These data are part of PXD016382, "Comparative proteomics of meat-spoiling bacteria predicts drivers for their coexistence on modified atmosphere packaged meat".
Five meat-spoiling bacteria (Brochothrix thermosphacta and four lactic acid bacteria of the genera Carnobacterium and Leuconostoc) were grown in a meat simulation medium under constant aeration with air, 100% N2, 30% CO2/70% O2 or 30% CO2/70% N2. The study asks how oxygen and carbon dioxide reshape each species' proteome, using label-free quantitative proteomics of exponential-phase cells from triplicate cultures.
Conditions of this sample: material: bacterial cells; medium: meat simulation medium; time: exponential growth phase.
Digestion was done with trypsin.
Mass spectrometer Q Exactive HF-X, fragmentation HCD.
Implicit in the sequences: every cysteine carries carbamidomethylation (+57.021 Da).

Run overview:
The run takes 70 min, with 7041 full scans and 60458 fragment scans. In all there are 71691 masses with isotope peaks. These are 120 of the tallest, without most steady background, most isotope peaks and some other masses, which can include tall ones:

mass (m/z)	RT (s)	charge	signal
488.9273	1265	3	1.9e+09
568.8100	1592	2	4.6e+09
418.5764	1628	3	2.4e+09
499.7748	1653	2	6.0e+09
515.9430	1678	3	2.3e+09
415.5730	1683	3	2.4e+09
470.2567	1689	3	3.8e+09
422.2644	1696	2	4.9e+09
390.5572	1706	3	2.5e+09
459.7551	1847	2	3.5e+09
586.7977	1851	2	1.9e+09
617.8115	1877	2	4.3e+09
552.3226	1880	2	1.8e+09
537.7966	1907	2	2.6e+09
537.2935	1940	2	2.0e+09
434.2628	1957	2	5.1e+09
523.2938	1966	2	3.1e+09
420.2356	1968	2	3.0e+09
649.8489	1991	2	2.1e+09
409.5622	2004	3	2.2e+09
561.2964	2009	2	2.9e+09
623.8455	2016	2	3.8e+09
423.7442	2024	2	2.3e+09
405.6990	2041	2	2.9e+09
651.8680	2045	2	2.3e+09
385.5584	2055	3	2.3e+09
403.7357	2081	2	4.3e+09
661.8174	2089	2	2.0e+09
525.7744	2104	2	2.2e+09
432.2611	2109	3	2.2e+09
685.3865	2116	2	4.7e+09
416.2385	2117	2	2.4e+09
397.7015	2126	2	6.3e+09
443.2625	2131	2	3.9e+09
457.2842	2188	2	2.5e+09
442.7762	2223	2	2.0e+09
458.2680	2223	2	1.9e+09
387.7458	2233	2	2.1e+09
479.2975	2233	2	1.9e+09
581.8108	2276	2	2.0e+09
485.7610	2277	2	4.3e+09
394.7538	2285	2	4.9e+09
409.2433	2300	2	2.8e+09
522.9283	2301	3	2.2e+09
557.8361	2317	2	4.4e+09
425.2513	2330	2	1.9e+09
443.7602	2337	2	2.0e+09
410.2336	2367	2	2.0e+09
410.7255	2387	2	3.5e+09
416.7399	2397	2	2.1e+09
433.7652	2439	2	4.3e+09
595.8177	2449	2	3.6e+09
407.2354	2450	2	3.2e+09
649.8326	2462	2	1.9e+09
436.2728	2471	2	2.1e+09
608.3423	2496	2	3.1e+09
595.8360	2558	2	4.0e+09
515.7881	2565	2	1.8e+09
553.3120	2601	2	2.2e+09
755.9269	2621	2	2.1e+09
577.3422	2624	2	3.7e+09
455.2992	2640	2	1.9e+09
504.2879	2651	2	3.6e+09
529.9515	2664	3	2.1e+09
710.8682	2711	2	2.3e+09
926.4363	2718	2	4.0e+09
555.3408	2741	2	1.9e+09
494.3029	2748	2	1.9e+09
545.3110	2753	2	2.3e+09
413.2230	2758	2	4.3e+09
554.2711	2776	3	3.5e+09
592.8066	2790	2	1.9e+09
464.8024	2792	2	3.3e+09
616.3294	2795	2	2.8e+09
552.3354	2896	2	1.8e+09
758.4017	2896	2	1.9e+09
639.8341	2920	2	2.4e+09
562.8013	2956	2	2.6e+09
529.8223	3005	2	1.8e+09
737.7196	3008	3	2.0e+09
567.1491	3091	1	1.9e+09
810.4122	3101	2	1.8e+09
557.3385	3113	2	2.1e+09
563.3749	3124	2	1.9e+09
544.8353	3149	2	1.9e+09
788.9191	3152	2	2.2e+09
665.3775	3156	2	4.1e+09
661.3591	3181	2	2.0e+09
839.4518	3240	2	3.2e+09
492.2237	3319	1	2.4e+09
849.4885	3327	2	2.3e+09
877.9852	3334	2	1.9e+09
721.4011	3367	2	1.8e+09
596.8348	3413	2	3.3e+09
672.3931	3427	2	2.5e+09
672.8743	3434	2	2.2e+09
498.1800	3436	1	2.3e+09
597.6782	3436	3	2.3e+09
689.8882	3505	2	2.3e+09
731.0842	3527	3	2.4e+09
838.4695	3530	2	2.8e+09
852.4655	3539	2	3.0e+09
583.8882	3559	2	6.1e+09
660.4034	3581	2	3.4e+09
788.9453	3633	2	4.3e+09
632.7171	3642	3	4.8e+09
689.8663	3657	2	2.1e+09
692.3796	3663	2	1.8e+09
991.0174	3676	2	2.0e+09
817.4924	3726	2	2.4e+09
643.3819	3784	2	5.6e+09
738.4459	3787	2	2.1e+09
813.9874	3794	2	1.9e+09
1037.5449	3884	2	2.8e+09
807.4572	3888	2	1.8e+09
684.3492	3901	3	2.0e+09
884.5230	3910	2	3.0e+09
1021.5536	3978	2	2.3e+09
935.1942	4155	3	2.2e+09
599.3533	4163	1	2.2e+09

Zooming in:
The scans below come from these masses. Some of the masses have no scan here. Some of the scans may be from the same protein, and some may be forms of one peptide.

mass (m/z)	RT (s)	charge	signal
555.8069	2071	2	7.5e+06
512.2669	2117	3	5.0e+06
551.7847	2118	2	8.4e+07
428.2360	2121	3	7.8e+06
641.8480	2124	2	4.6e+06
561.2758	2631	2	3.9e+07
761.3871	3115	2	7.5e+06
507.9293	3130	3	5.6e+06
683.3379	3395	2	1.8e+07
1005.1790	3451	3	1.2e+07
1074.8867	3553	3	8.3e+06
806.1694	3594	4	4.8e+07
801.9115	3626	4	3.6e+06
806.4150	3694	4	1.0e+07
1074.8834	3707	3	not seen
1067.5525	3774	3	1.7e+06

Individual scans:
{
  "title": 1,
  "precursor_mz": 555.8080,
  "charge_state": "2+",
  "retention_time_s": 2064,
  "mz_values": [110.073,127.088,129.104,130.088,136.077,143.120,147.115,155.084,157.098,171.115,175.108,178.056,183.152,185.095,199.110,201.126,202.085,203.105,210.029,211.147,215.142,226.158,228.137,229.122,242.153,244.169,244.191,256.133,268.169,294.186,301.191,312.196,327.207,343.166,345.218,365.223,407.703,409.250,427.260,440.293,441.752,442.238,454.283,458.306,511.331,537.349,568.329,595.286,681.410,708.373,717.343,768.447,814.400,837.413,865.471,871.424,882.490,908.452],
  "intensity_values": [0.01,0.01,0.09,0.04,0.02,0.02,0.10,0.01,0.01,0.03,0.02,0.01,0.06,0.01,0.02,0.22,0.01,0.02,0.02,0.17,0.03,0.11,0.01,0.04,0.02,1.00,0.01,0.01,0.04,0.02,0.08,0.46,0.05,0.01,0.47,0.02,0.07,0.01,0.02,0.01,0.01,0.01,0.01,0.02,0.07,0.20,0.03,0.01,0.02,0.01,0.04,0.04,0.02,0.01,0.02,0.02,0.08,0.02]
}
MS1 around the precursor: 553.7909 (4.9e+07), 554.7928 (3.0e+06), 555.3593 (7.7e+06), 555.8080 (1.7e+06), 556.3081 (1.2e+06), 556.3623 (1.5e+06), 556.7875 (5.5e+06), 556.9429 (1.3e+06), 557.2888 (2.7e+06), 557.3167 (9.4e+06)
Possible peptides: {"DINSLNGHLK": "probable"}
From: Small ribosomal subunit protein uS15 (rpsO, A0A1D2JQP6)
Ion assignments: a2+ = 201.126, y1+ = 147.115, y1-H2O+ = 129.104, y8+ = 882.490, b2+ = 229.122, y1-NH3+ = 130.088, y7+ = 768.447, y5+ = 568.329, y8-NH3+ = 865.471, y6+ = 681.410, imm H = 110.073, y8++ = 441.752, b3+ = 343.166, y4+ = 454.283

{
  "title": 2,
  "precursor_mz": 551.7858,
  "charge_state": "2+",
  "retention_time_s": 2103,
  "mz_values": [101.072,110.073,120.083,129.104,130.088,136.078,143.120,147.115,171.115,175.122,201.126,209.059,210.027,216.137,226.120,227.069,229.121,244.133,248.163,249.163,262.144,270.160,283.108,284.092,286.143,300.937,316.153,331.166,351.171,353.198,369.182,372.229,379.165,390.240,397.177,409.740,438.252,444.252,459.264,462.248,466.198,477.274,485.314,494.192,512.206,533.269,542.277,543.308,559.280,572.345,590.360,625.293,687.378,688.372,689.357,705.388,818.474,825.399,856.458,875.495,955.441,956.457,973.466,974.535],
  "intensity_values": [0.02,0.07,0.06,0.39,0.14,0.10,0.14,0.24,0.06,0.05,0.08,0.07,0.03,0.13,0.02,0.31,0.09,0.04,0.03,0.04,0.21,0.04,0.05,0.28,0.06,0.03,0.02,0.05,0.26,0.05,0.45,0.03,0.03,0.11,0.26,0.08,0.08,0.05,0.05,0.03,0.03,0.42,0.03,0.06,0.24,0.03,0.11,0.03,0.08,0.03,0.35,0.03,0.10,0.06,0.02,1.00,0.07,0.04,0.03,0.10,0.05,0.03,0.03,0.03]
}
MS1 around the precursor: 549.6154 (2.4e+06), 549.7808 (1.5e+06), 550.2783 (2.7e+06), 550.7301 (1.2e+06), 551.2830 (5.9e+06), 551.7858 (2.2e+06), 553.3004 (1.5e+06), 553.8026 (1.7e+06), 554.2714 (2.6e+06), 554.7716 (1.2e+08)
Possible peptides: {"KSIYEM[+15.9949]TSK": "likely"}
From: Toxic anion resistance protein (CKN69_12055, A0A2R8A1V5, Carnobacterium divergens), if the peptide is right
Ion assignments: y1+ = 147.115, y1-NH3+ = 130.088, b2+ = 216.137, imm Y = 136.078, b8+ = 956.457

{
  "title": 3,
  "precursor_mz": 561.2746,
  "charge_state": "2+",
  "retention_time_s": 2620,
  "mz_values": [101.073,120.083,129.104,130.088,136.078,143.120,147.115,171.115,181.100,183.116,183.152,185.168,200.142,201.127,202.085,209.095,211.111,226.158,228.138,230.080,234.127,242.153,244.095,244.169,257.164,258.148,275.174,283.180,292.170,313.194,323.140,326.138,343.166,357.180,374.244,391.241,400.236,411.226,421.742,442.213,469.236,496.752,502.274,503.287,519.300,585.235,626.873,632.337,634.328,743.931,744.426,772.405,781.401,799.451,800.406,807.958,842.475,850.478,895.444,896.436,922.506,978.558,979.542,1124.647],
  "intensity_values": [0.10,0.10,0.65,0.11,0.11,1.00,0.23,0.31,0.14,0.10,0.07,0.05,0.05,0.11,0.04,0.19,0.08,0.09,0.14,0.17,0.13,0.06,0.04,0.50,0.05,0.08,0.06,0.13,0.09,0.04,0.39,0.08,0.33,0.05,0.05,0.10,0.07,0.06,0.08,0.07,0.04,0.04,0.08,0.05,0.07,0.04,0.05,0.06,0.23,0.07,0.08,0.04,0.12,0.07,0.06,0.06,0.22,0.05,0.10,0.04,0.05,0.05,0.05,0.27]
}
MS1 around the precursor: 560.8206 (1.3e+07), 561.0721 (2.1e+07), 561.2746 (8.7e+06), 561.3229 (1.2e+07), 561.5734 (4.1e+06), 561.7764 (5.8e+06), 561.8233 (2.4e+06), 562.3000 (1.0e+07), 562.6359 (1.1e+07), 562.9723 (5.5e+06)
Possible peptides: {"EPNFDQFPK": "confident"}
From: 1,4-dihydroxy-2-naphthoyl-CoA synthase (menB, A0A1D2LP08)
Ion assignments: y1-H2O+ = 129.104, y2+ = 244.169, b3-H2O+ = 323.140, y1+ = 147.115, y5+ = 634.328, b2-H2O+ = 209.095, y6+ = 781.401, y1-NH3+ = 130.088, y3+ = 391.241, imm Q = 101.073, y7+ = 895.444, imm F = 120.083, y2-H2O+ = 226.158, y4-NH3+ = 502.274, y4+ = 519.300, y8++ = 496.752, b5-H2O+ = 585.235

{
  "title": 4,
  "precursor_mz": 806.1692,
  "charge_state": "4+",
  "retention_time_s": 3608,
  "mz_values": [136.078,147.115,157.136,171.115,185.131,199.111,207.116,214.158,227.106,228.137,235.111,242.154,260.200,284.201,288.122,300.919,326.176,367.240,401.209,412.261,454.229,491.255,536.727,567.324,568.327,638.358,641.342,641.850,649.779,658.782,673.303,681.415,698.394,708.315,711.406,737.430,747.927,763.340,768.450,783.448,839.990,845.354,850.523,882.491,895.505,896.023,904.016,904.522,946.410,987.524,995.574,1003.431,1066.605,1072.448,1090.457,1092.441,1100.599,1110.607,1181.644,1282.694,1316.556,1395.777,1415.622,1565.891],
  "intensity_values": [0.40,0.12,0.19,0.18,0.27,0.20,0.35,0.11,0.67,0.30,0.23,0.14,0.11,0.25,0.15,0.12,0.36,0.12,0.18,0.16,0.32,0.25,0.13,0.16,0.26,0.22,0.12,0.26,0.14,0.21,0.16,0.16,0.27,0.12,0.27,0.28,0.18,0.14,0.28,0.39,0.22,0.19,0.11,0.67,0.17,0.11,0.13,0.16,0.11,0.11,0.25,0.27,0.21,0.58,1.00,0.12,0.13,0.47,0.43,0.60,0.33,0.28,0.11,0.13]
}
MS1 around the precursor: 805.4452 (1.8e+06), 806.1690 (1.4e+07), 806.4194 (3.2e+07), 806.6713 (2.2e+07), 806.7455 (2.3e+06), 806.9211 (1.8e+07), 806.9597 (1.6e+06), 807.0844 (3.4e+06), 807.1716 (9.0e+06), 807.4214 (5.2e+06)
Compared with scan 1, this peptide measures about 2111.05 Da heavier. The peaks in common include scan 1's y1+, y5+, y6+, y7+ and y8+.
Possible peptides: {"AYATHEGDTGSPEVQIAVLTADINSLNGHLK": "confident"}
From: Small ribosomal subunit protein uS15 (rpsO, A0A1D2JQP6)
Ion assignments: b11+ = 1090.457, int(PE) = 227.106, y8+ = 882.491, y12+ = 1282.694, b11-H2O+ = 1072.448, y10+ = 1110.607, y11+ = 1181.644, imm Y = 136.078, y15++ = 783.448, int(PEV) = 326.176, a2+ = 207.116, b13+ = 1316.556, int(VQ) = 228.137, y7+ = 768.450, y13+ = 1395.777, int(IA) = 185.131, b10+ = 1003.431, y20+++ = 711.406, y13++ = 698.394, y5+ = 568.327, y12++ = 641.850, int(IAV) = 284.201, y9+ = 995.574, b2+ = 235.111, y16++ = 839.990, int(PEVQIA) = 638.358, y20++ = 1066.605, b13++ = 658.782, int(PE-CO) = 199.111, b8+ = 845.354, int(IA-CO) = 157.136, int(AV) = 171.115, y14++ = 747.927, int(LTAD) = 401.209, y17-NH3++ = 895.505, y6+ = 681.415, int(VQIA) = 412.261, int(PEVQI) = 567.324, b6+ = 673.303, y17++ isotope = 904.522, int(TAD) = 288.122, b13-H2O++ = 649.779, b15-H2O++ = 763.340, int(QI) = 242.154, y17++ = 904.016, b11-H2O++ = 536.727, y15+ = 1565.891, b14++ = 708.315, y1+ = 147.115, y2+ = 260.200, int(QI-CO) = 214.158, b9+ = 946.410, b14+ = 1415.622

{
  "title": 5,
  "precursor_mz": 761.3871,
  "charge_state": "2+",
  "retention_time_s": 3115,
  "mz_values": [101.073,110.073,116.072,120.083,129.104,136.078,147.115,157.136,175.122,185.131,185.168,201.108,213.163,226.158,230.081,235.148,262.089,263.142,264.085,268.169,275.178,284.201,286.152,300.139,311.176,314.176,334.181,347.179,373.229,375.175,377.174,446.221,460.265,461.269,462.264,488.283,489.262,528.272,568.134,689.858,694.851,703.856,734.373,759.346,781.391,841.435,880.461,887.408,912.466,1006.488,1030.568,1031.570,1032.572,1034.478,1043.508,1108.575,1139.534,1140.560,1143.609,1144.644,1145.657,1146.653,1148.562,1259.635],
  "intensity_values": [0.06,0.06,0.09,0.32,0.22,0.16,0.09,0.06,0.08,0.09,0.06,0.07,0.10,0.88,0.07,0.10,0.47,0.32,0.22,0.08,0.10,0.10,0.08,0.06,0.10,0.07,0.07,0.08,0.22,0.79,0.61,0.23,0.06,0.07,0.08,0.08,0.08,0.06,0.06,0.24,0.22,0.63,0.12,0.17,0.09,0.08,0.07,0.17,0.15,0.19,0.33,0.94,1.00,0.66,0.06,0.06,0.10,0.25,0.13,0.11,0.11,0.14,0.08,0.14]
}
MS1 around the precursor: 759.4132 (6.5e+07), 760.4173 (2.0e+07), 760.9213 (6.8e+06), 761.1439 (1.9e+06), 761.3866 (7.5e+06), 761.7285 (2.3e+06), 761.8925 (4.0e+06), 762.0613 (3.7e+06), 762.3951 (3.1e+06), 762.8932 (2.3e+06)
Possible peptides: {"REPNFDQFPKFP": "confident"}
From: 1,4-dihydroxy-2-naphthoyl-CoA synthase (menB, A0A1D2LP08)
Ion assignments: b8+ = 1034.478, b11++ = 703.856, y2+ = 263.142, imm F = 120.083, b11-H2O++ = 694.851, y3-H2O+ = 373.229, a8+ = 1006.488, b6+ = 759.346, b7+ = 887.408, b10+ = 1259.635, y9+ = 1139.534, y1+ = 116.072, y4+ = 488.283, b2+ = 286.152, imm Q = 101.073

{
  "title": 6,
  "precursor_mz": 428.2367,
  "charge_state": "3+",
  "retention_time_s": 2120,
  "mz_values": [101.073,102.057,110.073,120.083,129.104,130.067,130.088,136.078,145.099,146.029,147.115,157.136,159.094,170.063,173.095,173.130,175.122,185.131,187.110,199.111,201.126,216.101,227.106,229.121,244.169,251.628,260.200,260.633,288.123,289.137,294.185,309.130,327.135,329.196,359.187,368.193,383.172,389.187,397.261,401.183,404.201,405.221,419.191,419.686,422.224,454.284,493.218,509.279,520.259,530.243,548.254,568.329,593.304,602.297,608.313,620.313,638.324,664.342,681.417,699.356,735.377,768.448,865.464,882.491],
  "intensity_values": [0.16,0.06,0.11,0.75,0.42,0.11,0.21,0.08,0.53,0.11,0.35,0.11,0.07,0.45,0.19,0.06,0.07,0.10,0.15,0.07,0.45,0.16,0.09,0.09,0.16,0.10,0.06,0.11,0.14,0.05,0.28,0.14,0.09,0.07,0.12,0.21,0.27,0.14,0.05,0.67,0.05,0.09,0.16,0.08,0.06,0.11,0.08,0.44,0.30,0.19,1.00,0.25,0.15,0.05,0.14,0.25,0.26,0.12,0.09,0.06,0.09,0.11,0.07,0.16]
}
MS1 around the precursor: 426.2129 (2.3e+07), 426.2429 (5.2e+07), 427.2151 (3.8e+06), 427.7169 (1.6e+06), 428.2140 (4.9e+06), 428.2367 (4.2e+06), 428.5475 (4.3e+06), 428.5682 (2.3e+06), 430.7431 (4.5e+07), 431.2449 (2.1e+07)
Against scan 1, this peptide measures about 172.09 Da heavier. Recurring here: scan 1's y1+, y4+, y5+, y6+, y7+ and y8+.
Possible peptides: {"TADINSLNGHLK": "confident"}
From: Small ribosomal subunit protein uS15 (rpsO, A0A1D2JQP6)
Ion assignments: a2+ = 145.099, y1-H2O+ = 129.104, y1+ = 147.115, y5+ = 568.329, y1-NH3+ = 130.088, b2+ = 173.095, y8+ = 882.491, b3+ = 288.123, y7+ = 768.448, imm H = 110.073, y4+ = 454.284, y6+ = 681.417, y8-NH3+ = 865.464, y2+ = 260.200, y3+ = 397.261

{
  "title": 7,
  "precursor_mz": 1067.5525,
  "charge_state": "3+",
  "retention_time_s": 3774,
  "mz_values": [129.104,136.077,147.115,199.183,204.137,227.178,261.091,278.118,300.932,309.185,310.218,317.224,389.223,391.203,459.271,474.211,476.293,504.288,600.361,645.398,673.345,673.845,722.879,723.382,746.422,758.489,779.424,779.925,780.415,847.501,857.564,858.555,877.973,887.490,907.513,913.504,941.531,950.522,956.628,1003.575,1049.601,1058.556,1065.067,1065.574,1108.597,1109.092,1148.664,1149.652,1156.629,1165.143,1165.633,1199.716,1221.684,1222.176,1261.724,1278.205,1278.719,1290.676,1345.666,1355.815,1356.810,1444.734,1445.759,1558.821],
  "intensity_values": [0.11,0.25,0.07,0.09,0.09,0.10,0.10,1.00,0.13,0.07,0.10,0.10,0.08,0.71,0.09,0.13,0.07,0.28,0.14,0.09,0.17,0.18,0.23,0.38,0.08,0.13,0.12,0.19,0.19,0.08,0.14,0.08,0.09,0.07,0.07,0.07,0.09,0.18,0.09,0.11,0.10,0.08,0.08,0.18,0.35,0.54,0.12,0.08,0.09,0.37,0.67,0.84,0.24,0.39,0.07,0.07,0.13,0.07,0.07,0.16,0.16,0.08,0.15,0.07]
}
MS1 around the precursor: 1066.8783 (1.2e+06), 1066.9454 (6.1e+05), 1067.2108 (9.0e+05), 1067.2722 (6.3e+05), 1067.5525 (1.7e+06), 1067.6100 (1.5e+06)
Possible peptides: no confident match

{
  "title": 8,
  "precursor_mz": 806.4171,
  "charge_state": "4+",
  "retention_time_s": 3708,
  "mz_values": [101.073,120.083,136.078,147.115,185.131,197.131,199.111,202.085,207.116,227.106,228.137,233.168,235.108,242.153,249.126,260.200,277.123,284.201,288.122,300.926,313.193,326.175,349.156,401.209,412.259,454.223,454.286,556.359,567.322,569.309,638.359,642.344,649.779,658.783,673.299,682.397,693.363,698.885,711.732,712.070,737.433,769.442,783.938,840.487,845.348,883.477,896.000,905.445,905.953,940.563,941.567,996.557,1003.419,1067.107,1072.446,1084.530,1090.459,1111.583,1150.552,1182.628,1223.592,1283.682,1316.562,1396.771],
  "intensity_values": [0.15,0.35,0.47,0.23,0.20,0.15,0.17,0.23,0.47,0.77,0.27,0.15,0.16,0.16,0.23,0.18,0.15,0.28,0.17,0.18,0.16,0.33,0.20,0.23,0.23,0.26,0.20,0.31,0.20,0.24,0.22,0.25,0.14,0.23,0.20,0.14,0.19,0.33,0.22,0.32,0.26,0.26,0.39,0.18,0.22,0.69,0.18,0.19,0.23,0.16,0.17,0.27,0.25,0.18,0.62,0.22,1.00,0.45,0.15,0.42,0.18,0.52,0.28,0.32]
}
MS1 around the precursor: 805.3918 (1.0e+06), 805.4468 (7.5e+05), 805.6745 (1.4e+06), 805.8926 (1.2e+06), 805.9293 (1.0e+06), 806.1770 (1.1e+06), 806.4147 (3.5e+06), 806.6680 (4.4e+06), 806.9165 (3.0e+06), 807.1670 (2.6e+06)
Against scan 4, the neutral mass is about 0.99 Da heavier. The peaks in common include that scan's b6+, b8+, b10+, b11+, b13+, b13++, y1+ and y2+. Shifted by that mass: that scan's y5+ to 569.309, y6+ to 682.397, y7+ to 769.442, y8+ to 883.477, y9+ to 996.557.
Possible peptides: {"AYATHEGDTGSPEVQIAVLTADINSLN[+0.9840]GHLK": "confident"}
From: Small ribosomal subunit protein uS15 (rpsO, A0A1D2JQP6)
Ion assignments: b11+ = 1090.459, int(PE) = 227.106, y8+ = 883.477, b11-H2O+ = 1072.446, y12+ = 1283.682, imm Y = 136.078, a2+ = 207.116, y10+ = 1111.583, y11+ = 1182.628, y15++ = 783.938, int(PEV) = 326.175, y13++ = 698.885, y20+++ isotope = 712.070, y13+ = 1396.771, b13+ = 1316.562, int(IAV) = 284.201, y6+++ = 228.137, y9+ = 996.557, y7+ = 769.442, y12++ = 642.344, b10+ = 1003.419, y5+ = 569.309, int(NS) = 202.085, y1+ = 147.115, int(VQIA) = 412.259, int(LTAD) = 401.209, b13++ = 658.783, b18-NH3++ isotope = 905.953, int(PEVQIA) = 638.359, b8+ = 845.348, y20+++ = 711.732, int(IA) = 185.131, b6+ = 673.299, int(PEVQI) = 567.322, y4+ = 454.286, b18-NH3++ = 905.445, y16++ = 840.487, y20++ = 1067.107, y2+ = 260.200, y17-NH3++ = 896.000, int(PE-CO) = 199.111, int(TAD) = 288.122, b2+ = 235.108, int(QI) = 242.153, int(QIA) = 313.193, imm Q = 101.073, b13-H2O++ = 649.779, y6+ = 682.397

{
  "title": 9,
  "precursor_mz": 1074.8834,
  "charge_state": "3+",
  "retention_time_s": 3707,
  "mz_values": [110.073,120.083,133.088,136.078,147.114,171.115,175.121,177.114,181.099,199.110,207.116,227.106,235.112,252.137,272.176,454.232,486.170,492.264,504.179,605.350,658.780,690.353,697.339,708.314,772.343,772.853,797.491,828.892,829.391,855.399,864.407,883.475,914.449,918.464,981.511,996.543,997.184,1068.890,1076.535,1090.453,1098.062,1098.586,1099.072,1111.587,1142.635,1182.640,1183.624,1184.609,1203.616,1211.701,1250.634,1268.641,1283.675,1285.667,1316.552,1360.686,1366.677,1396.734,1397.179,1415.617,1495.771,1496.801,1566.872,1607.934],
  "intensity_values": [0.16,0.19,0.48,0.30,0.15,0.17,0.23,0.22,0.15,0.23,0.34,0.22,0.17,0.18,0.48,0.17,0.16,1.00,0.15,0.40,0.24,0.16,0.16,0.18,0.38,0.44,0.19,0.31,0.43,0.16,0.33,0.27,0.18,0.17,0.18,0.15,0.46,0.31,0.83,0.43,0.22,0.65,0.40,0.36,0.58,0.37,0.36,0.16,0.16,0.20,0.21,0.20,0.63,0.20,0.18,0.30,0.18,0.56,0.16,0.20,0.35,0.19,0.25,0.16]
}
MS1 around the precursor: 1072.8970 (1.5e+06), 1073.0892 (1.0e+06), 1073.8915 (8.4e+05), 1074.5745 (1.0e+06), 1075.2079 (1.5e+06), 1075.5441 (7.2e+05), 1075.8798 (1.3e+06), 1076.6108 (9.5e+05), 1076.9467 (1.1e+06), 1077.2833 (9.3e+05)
The same neutral mass as scan 8, at another charge and at about the same time. Recurring here: that scan's b13+, b13++, y1+, y8+, y9+, y10+, y11+ and y12+.
Possible peptides: {"AYATHEGDTGSPEVQIAVLTADINSLN[+0.9840]GHLK": "possible", "AYATHEGDTGSPEVQIAVLTADIN[+0.9840]SLNGHLK": "unlikely"}
Too few site-determining ions to place the modification firmly.
From: Small ribosomal subunit protein uS15 (rpsO, A0A1D2JQP6), if the peptide is right
Ion assignments (top candidate): y12+ = 1283.675, b11+ = 1090.453, b16++ isotope = 829.391, b15++ = 772.343, y11+ = 1182.640, y10+ = 1111.587, a2+ = 207.116, b17++ = 864.407, b16++ = 828.892, precursor-H2O+++ = 1068.890, imm Y = 136.078, y8+ = 883.475, y15+ = 1566.872, b13++ = 658.780, b14+ = 1415.617, b13+ = 1316.552, b14++ = 708.314, b2+ = 235.112, int(PEVQ) = 454.232, b17-H2O++ = 855.399, imm H = 110.073, y9+ = 996.543, y1+ = 147.114

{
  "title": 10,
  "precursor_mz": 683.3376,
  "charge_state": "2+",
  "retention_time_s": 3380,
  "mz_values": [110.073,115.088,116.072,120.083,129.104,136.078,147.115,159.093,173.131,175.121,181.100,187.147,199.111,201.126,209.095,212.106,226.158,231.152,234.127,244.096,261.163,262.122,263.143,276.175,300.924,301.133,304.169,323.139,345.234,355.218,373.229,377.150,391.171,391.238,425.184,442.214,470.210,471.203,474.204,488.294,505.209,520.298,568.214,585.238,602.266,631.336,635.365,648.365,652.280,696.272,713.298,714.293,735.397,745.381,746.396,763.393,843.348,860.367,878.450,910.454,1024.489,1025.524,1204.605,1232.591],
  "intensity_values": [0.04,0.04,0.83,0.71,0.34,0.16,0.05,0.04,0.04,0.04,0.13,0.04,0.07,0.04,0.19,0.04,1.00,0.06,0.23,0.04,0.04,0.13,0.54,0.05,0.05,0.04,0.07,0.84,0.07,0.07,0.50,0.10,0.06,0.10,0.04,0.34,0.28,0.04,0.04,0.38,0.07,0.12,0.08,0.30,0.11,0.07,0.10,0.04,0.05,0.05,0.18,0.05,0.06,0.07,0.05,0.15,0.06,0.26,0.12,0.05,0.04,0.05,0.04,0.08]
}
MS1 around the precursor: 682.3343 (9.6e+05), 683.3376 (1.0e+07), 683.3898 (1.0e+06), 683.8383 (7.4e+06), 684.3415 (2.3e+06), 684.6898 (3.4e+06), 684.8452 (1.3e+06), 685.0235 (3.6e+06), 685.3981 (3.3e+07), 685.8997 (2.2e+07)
Compared with scan 5, the neutral mass is about 156.10 Da lighter. Shared peaks include scan 5's y1+, y2+ and y4+.
Possible peptides: {"EPNFDQFPKFP": "confident"}
From: 1,4-dihydroxy-2-naphthoyl-CoA synthase (menB, A0A1D2LP08)
Ion assignments: int(PK) = 226.158, b3-H2O+ = 323.139, y1+ = 116.072, imm F = 120.083, y2+ = 263.143, y3-H2O+ = 373.229, y4+ = 488.294, b5-H2O+ = 585.238, b4-H2O+ = 470.210, b7-H2O+ = 860.367, int(NF-CO) = 234.127, b2-H2O+ = 209.095, b6-H2O+ = 713.298, int(NF) = 262.122, y7+ = 878.450, int(FPKF) = 520.298, int(PNFDQ) = 602.266, int(NFD) = 377.150, y5+ = 635.365, y3+ = 391.238, b10-H2O+ = 1232.591, a2+ = 199.111, int(NFDQ) = 505.209, int(KF) = 276.175, y8+ = 1025.524, y6-NH3+ = 746.396, b6-NH3+ = 714.293, int(PN) = 212.106, int(DQ) = 244.096, int(PNFD) = 474.204

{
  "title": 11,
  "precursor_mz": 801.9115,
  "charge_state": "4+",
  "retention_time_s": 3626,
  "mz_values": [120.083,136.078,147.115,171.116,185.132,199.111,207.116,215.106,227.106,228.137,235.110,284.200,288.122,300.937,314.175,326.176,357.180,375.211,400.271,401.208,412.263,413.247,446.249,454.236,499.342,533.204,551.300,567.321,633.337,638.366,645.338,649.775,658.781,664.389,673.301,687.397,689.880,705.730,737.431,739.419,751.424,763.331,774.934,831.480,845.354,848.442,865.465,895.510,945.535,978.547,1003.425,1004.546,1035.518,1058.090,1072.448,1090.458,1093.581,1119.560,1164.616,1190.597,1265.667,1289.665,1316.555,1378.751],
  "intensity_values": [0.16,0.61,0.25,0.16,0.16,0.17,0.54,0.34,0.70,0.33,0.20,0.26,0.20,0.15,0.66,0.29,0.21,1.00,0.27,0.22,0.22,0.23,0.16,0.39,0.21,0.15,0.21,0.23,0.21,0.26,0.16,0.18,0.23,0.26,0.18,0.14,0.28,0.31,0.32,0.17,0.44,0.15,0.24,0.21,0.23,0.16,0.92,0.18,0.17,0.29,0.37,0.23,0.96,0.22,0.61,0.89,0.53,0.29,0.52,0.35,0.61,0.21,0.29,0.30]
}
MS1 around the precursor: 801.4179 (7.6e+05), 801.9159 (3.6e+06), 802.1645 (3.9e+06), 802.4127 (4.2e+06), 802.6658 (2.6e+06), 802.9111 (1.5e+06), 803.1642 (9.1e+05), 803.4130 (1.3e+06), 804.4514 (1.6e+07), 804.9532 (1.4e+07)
Relative to scan 4, the neutral mass is about 17.03 Da lighter. The peaks in common include scan 4's b2+, b6+, b8+, b10+, b11+, b13+, b13++ and y1+. Shifted by that mass: scan 4's y5+ to 551.300, y6+ to 664.389, y7+ to 751.424, y8+ to 865.465, y9+ to 978.547.
Possible peptides: {"AYATHEGDTGSPEVQIAVLTADINSLN[-17.0265]GHLK": "likely"}
From: Small ribosomal subunit protein uS15 (rpsO, A0A1D2JQP6), if the peptide is right
Ion assignments: y8+ = 865.465, b11+ = 1090.458, int(PE) = 227.106, y12+ = 1265.667, imm Y = 136.078, b11-H2O+ = 1072.448, a2+ = 207.116, y10+ = 1093.581, y11+ = 1164.616, y7+ = 751.424, int(PEVQ) = 454.236, b10+ = 1003.425, int(VQ) = 228.137, y20+++ = 705.730, y13+ = 1378.751, y9+ = 978.547, b13+ = 1316.555, int(PEV) = 326.176, y13++ = 689.880, y6+ = 664.389, int(IAV) = 284.200, y1+ = 147.115, y15++ = 774.934, int(PEVQI) = 567.321, b8+ = 845.354, b13++ = 658.781, y20++ = 1058.090, int(LTAD) = 401.208, int(VQIA) = 412.263, y16++ = 831.480, y12++ = 633.337, y5+ = 551.300, int(EVQ) = 357.180, b2+ = 235.110, int(TAD) = 288.122, b13-H2O++ = 649.775, y17++ = 895.510, b6+ = 673.301, y14++ = 739.419, int(PE-CO) = 199.111, int(IA) = 185.132, int(AV) = 171.116, y8-NH3+ = 848.442

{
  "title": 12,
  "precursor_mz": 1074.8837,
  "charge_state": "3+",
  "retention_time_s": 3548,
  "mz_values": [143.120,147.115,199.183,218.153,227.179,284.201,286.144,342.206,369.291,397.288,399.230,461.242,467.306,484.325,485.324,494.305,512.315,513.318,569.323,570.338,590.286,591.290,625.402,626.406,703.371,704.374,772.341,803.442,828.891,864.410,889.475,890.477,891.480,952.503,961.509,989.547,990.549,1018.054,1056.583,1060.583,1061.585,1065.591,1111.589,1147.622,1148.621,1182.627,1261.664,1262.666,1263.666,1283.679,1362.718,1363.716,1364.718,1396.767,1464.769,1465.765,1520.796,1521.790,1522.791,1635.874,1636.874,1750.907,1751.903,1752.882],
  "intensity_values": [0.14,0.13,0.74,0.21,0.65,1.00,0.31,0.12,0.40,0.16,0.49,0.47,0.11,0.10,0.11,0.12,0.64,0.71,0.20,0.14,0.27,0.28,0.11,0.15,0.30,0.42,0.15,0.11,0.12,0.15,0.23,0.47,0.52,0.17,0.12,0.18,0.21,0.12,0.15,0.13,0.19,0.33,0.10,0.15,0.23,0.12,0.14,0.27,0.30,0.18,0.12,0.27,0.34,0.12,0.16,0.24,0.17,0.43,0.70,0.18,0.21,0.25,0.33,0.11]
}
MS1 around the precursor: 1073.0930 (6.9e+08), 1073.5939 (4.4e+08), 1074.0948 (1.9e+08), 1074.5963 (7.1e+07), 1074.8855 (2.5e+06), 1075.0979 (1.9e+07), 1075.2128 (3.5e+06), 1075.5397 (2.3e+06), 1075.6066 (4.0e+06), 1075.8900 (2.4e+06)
Same neutral mass as scan 8, in a different charge state, but 3 min earlier. Recurring here: scan 8's y1+, y10+, y11+, y12+ and y13+.
Possible peptides: {"AYATHEGDTGSPEVQIAVLTADINSLN[+0.9840]GHLK": "likely"}
From: Small ribosomal subunit protein uS15 (rpsO, A0A1D2JQP6), if the peptide is right
Ion assignments: y12+ = 1283.679, b15++ = 772.341, b17++ = 864.410, y1+ = 147.115, y11+ = 1182.627, y13+ = 1396.767, b16++ = 828.891, y10+ = 1111.589

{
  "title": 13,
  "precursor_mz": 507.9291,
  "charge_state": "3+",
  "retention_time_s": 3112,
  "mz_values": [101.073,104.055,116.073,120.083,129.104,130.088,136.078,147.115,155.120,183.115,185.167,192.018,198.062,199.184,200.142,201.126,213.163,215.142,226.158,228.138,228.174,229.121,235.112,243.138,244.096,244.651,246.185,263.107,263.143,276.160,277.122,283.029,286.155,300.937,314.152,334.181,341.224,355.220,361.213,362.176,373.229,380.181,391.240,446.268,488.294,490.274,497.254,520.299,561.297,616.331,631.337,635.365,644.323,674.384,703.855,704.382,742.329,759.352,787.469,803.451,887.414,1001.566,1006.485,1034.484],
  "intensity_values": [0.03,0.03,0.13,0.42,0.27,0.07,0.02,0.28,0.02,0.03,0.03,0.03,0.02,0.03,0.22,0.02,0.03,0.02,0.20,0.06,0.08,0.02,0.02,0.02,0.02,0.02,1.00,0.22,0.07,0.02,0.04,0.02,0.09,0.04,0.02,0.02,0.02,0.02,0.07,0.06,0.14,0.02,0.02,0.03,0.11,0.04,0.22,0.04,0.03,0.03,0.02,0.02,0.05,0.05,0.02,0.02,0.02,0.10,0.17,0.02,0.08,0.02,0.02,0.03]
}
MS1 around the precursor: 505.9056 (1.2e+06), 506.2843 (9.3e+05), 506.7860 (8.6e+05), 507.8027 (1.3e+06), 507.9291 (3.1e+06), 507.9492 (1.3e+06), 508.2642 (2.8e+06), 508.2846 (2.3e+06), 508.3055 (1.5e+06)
Same neutral mass as scan 5, in a different charge state and at about the same time. The peaks in common include scan 5's b2+, b6+, b7+, b8+, b11++, y1+, y2+ and y4+.
Possible peptides: {"REPNFDQFPKFP": "confident"}
From: 1,4-dihydroxy-2-naphthoyl-CoA synthase (menB, A0A1D2LP08)
Ion assignments: imm F = 120.083, b4+ = 497.254, y3-H2O+ = 373.229, y1+ = 116.073, y4+ = 488.294, b6+ = 759.352, b2+ = 286.155, b7+ = 887.414, y2+ = 263.143, b5+ = 644.323, int(FPKF) = 520.299, b8+ = 1034.484, a5+ = 616.331, imm Q = 101.073, y5+ = 635.365, b11++ = 703.855, y4++ = 244.651, b5-NH3++ = 314.152, a8+ = 1006.485, b6++ = 380.181, b6-NH3+ = 742.329, y3+ = 391.240
Likely co-fragmented peptide: NILLDGLEK (2+), giving y1+ = 147.115, b2+ = 228.138, y2+ = 276.160, b3+ = 341.224, y4+ = 446.268, y5+ = 561.297, y6+ = 674.384, y7+ = 787.469

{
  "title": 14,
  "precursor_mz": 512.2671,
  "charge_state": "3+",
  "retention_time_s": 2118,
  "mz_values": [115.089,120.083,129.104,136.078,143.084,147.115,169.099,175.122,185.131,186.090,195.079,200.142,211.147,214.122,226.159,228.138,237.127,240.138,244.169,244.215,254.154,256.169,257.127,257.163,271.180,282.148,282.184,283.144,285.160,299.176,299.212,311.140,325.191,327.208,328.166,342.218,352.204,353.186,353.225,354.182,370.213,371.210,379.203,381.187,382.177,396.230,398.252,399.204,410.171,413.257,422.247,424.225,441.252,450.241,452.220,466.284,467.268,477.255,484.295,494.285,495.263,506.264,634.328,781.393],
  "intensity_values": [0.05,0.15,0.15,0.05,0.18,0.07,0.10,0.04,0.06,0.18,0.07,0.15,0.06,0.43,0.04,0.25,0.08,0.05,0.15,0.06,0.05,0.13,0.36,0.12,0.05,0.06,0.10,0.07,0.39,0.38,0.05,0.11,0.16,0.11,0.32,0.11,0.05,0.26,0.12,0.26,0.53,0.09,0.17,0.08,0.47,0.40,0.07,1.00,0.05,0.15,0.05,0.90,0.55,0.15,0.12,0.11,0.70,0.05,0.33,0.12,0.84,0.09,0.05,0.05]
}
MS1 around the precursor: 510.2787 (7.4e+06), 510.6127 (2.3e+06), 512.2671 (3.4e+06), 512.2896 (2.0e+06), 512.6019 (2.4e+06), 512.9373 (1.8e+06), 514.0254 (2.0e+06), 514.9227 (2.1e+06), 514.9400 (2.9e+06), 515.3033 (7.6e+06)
Relative to scan 3, this peptide measures about 413.24 Da heavier. Shared peaks include that scan's y1+, y2+, y5+ and y6+.
Possible peptides: {"EKREPNFDQFPK": "probable"}
From: 1,4-dihydroxy-2-naphthoyl-CoA synthase (menB, A0A1D2LP08)
Ion assignments: b3-H2O+ = 396.230, y2+ = 244.169, imm F = 120.083, precursor-H2O+++ = 506.264, y1+ = 147.115, b2-H2O+ = 240.138, y5+ = 634.328, y6+ = 781.393

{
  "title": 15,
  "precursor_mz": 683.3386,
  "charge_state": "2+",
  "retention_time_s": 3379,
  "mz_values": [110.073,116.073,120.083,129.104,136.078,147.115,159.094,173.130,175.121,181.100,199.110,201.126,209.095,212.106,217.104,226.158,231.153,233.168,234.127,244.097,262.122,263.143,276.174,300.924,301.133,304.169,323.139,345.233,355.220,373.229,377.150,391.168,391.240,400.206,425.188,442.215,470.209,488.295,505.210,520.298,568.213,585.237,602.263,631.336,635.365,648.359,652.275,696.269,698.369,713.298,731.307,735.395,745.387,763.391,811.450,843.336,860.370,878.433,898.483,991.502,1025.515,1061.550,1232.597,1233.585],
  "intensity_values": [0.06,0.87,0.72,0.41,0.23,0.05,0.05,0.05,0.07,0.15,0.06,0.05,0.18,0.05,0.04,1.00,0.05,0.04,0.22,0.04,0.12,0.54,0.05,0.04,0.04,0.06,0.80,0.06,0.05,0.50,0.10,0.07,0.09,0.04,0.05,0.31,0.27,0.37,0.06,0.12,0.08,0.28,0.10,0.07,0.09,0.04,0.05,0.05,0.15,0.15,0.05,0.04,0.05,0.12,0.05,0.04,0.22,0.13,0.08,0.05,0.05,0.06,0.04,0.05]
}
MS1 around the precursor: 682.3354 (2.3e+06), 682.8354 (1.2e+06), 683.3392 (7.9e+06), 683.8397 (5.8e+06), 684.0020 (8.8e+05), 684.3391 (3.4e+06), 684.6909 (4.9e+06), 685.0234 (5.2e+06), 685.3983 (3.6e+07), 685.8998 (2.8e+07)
Same precursor as scan 10 and at about the same time. The peaks in common include scan 10's y1+, y2+, y3+, y4+, y5+ and y8+.
Possible peptides: {"EPNFDQFPKFP": "confident"}
From: 1,4-dihydroxy-2-naphthoyl-CoA synthase (menB, A0A1D2LP08)
Ion assignments: int(PK) = 226.158, y1+ = 116.073, b3-H2O+ = 323.139, imm F = 120.083, y2+ = 263.143, y3-H2O+ = 373.229, y4+ = 488.295, b5-H2O+ = 585.237, b4-H2O+ = 470.209, b7-H2O+ = 860.370, int(NF-CO) = 234.127, b2-H2O+ = 209.095, b6-H2O+ = 713.298, int(NF) = 262.122, int(FPKF) = 520.298, int(PNFDQ) = 602.263, int(NFD) = 377.150, y3+ = 391.240, y5+ = 635.365, int(FDQ) = 391.168, int(NFDQ) = 505.210, a2+ = 199.110, y8+ = 1025.515, b10-NH3+ = 1233.585, int(PN) = 212.106, int(KF) = 276.174, b6+ = 731.307, int(DQ) = 244.097, b10-H2O+ = 1232.597

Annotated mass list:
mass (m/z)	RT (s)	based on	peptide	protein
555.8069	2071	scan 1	DINSLNGHLK	rpsO
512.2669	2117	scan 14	EKREPNFDQFPK	menB
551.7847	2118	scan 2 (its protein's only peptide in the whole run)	KSIYEM[+15.9949]TSK (uncertain)	Toxic anion resistance protein (A0A2R8A1V5), if the peptide is right (rests on one peptide)
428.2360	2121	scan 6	TADINSLNGHLK	rpsO
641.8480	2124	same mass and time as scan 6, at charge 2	TADINSLNGHLK	rpsO
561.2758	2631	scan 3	EPNFDQFPK	menB
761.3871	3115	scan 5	REPNFDQFPKFP	menB
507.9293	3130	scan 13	REPNFDQFPKFP	menB
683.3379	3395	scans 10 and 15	EPNFDQFPKFP	menB
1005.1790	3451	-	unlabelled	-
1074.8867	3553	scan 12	AYATHEGDTGSPEVQIAVLTADINSLN[+0.9840]GHLK (uncertain)	rpsO, if the peptide is right
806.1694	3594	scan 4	AYATHEGDTGSPEVQIAVLTADINSLNGHLK	rpsO
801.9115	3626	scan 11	AYATHEGDTGSPEVQIAVLTADINSLN[-17.0265]GHLK (uncertain)	rpsO, if the peptide is right
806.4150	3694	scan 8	AYATHEGDTGSPEVQIAVLTADINSLN[+0.9840]GHLK	rpsO
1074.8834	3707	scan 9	AYATHEGDTGSPEVQIAVLTADINSLN[+0.9840]GHLK (uncertain)	rpsO, if the peptide is right
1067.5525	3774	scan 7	unlabelled	-

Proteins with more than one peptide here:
- Scans 1, 4, 6 and 8: 3 peptides of Small ribosomal subunit protein uS15 (rpsO, A0A1D2JQP6). These scans cover residues 14-44 of its 89 residues. Scans 9, 11 and 12 may belong here too.
- Scans 3, 5, 10, 13, 14 and 15: 4 peptides of 1,4-dihydroxy-2-naphthoyl-CoA synthase (menB, A0A1D2LP08). These scans cover residues 260-273 of its 273 residues.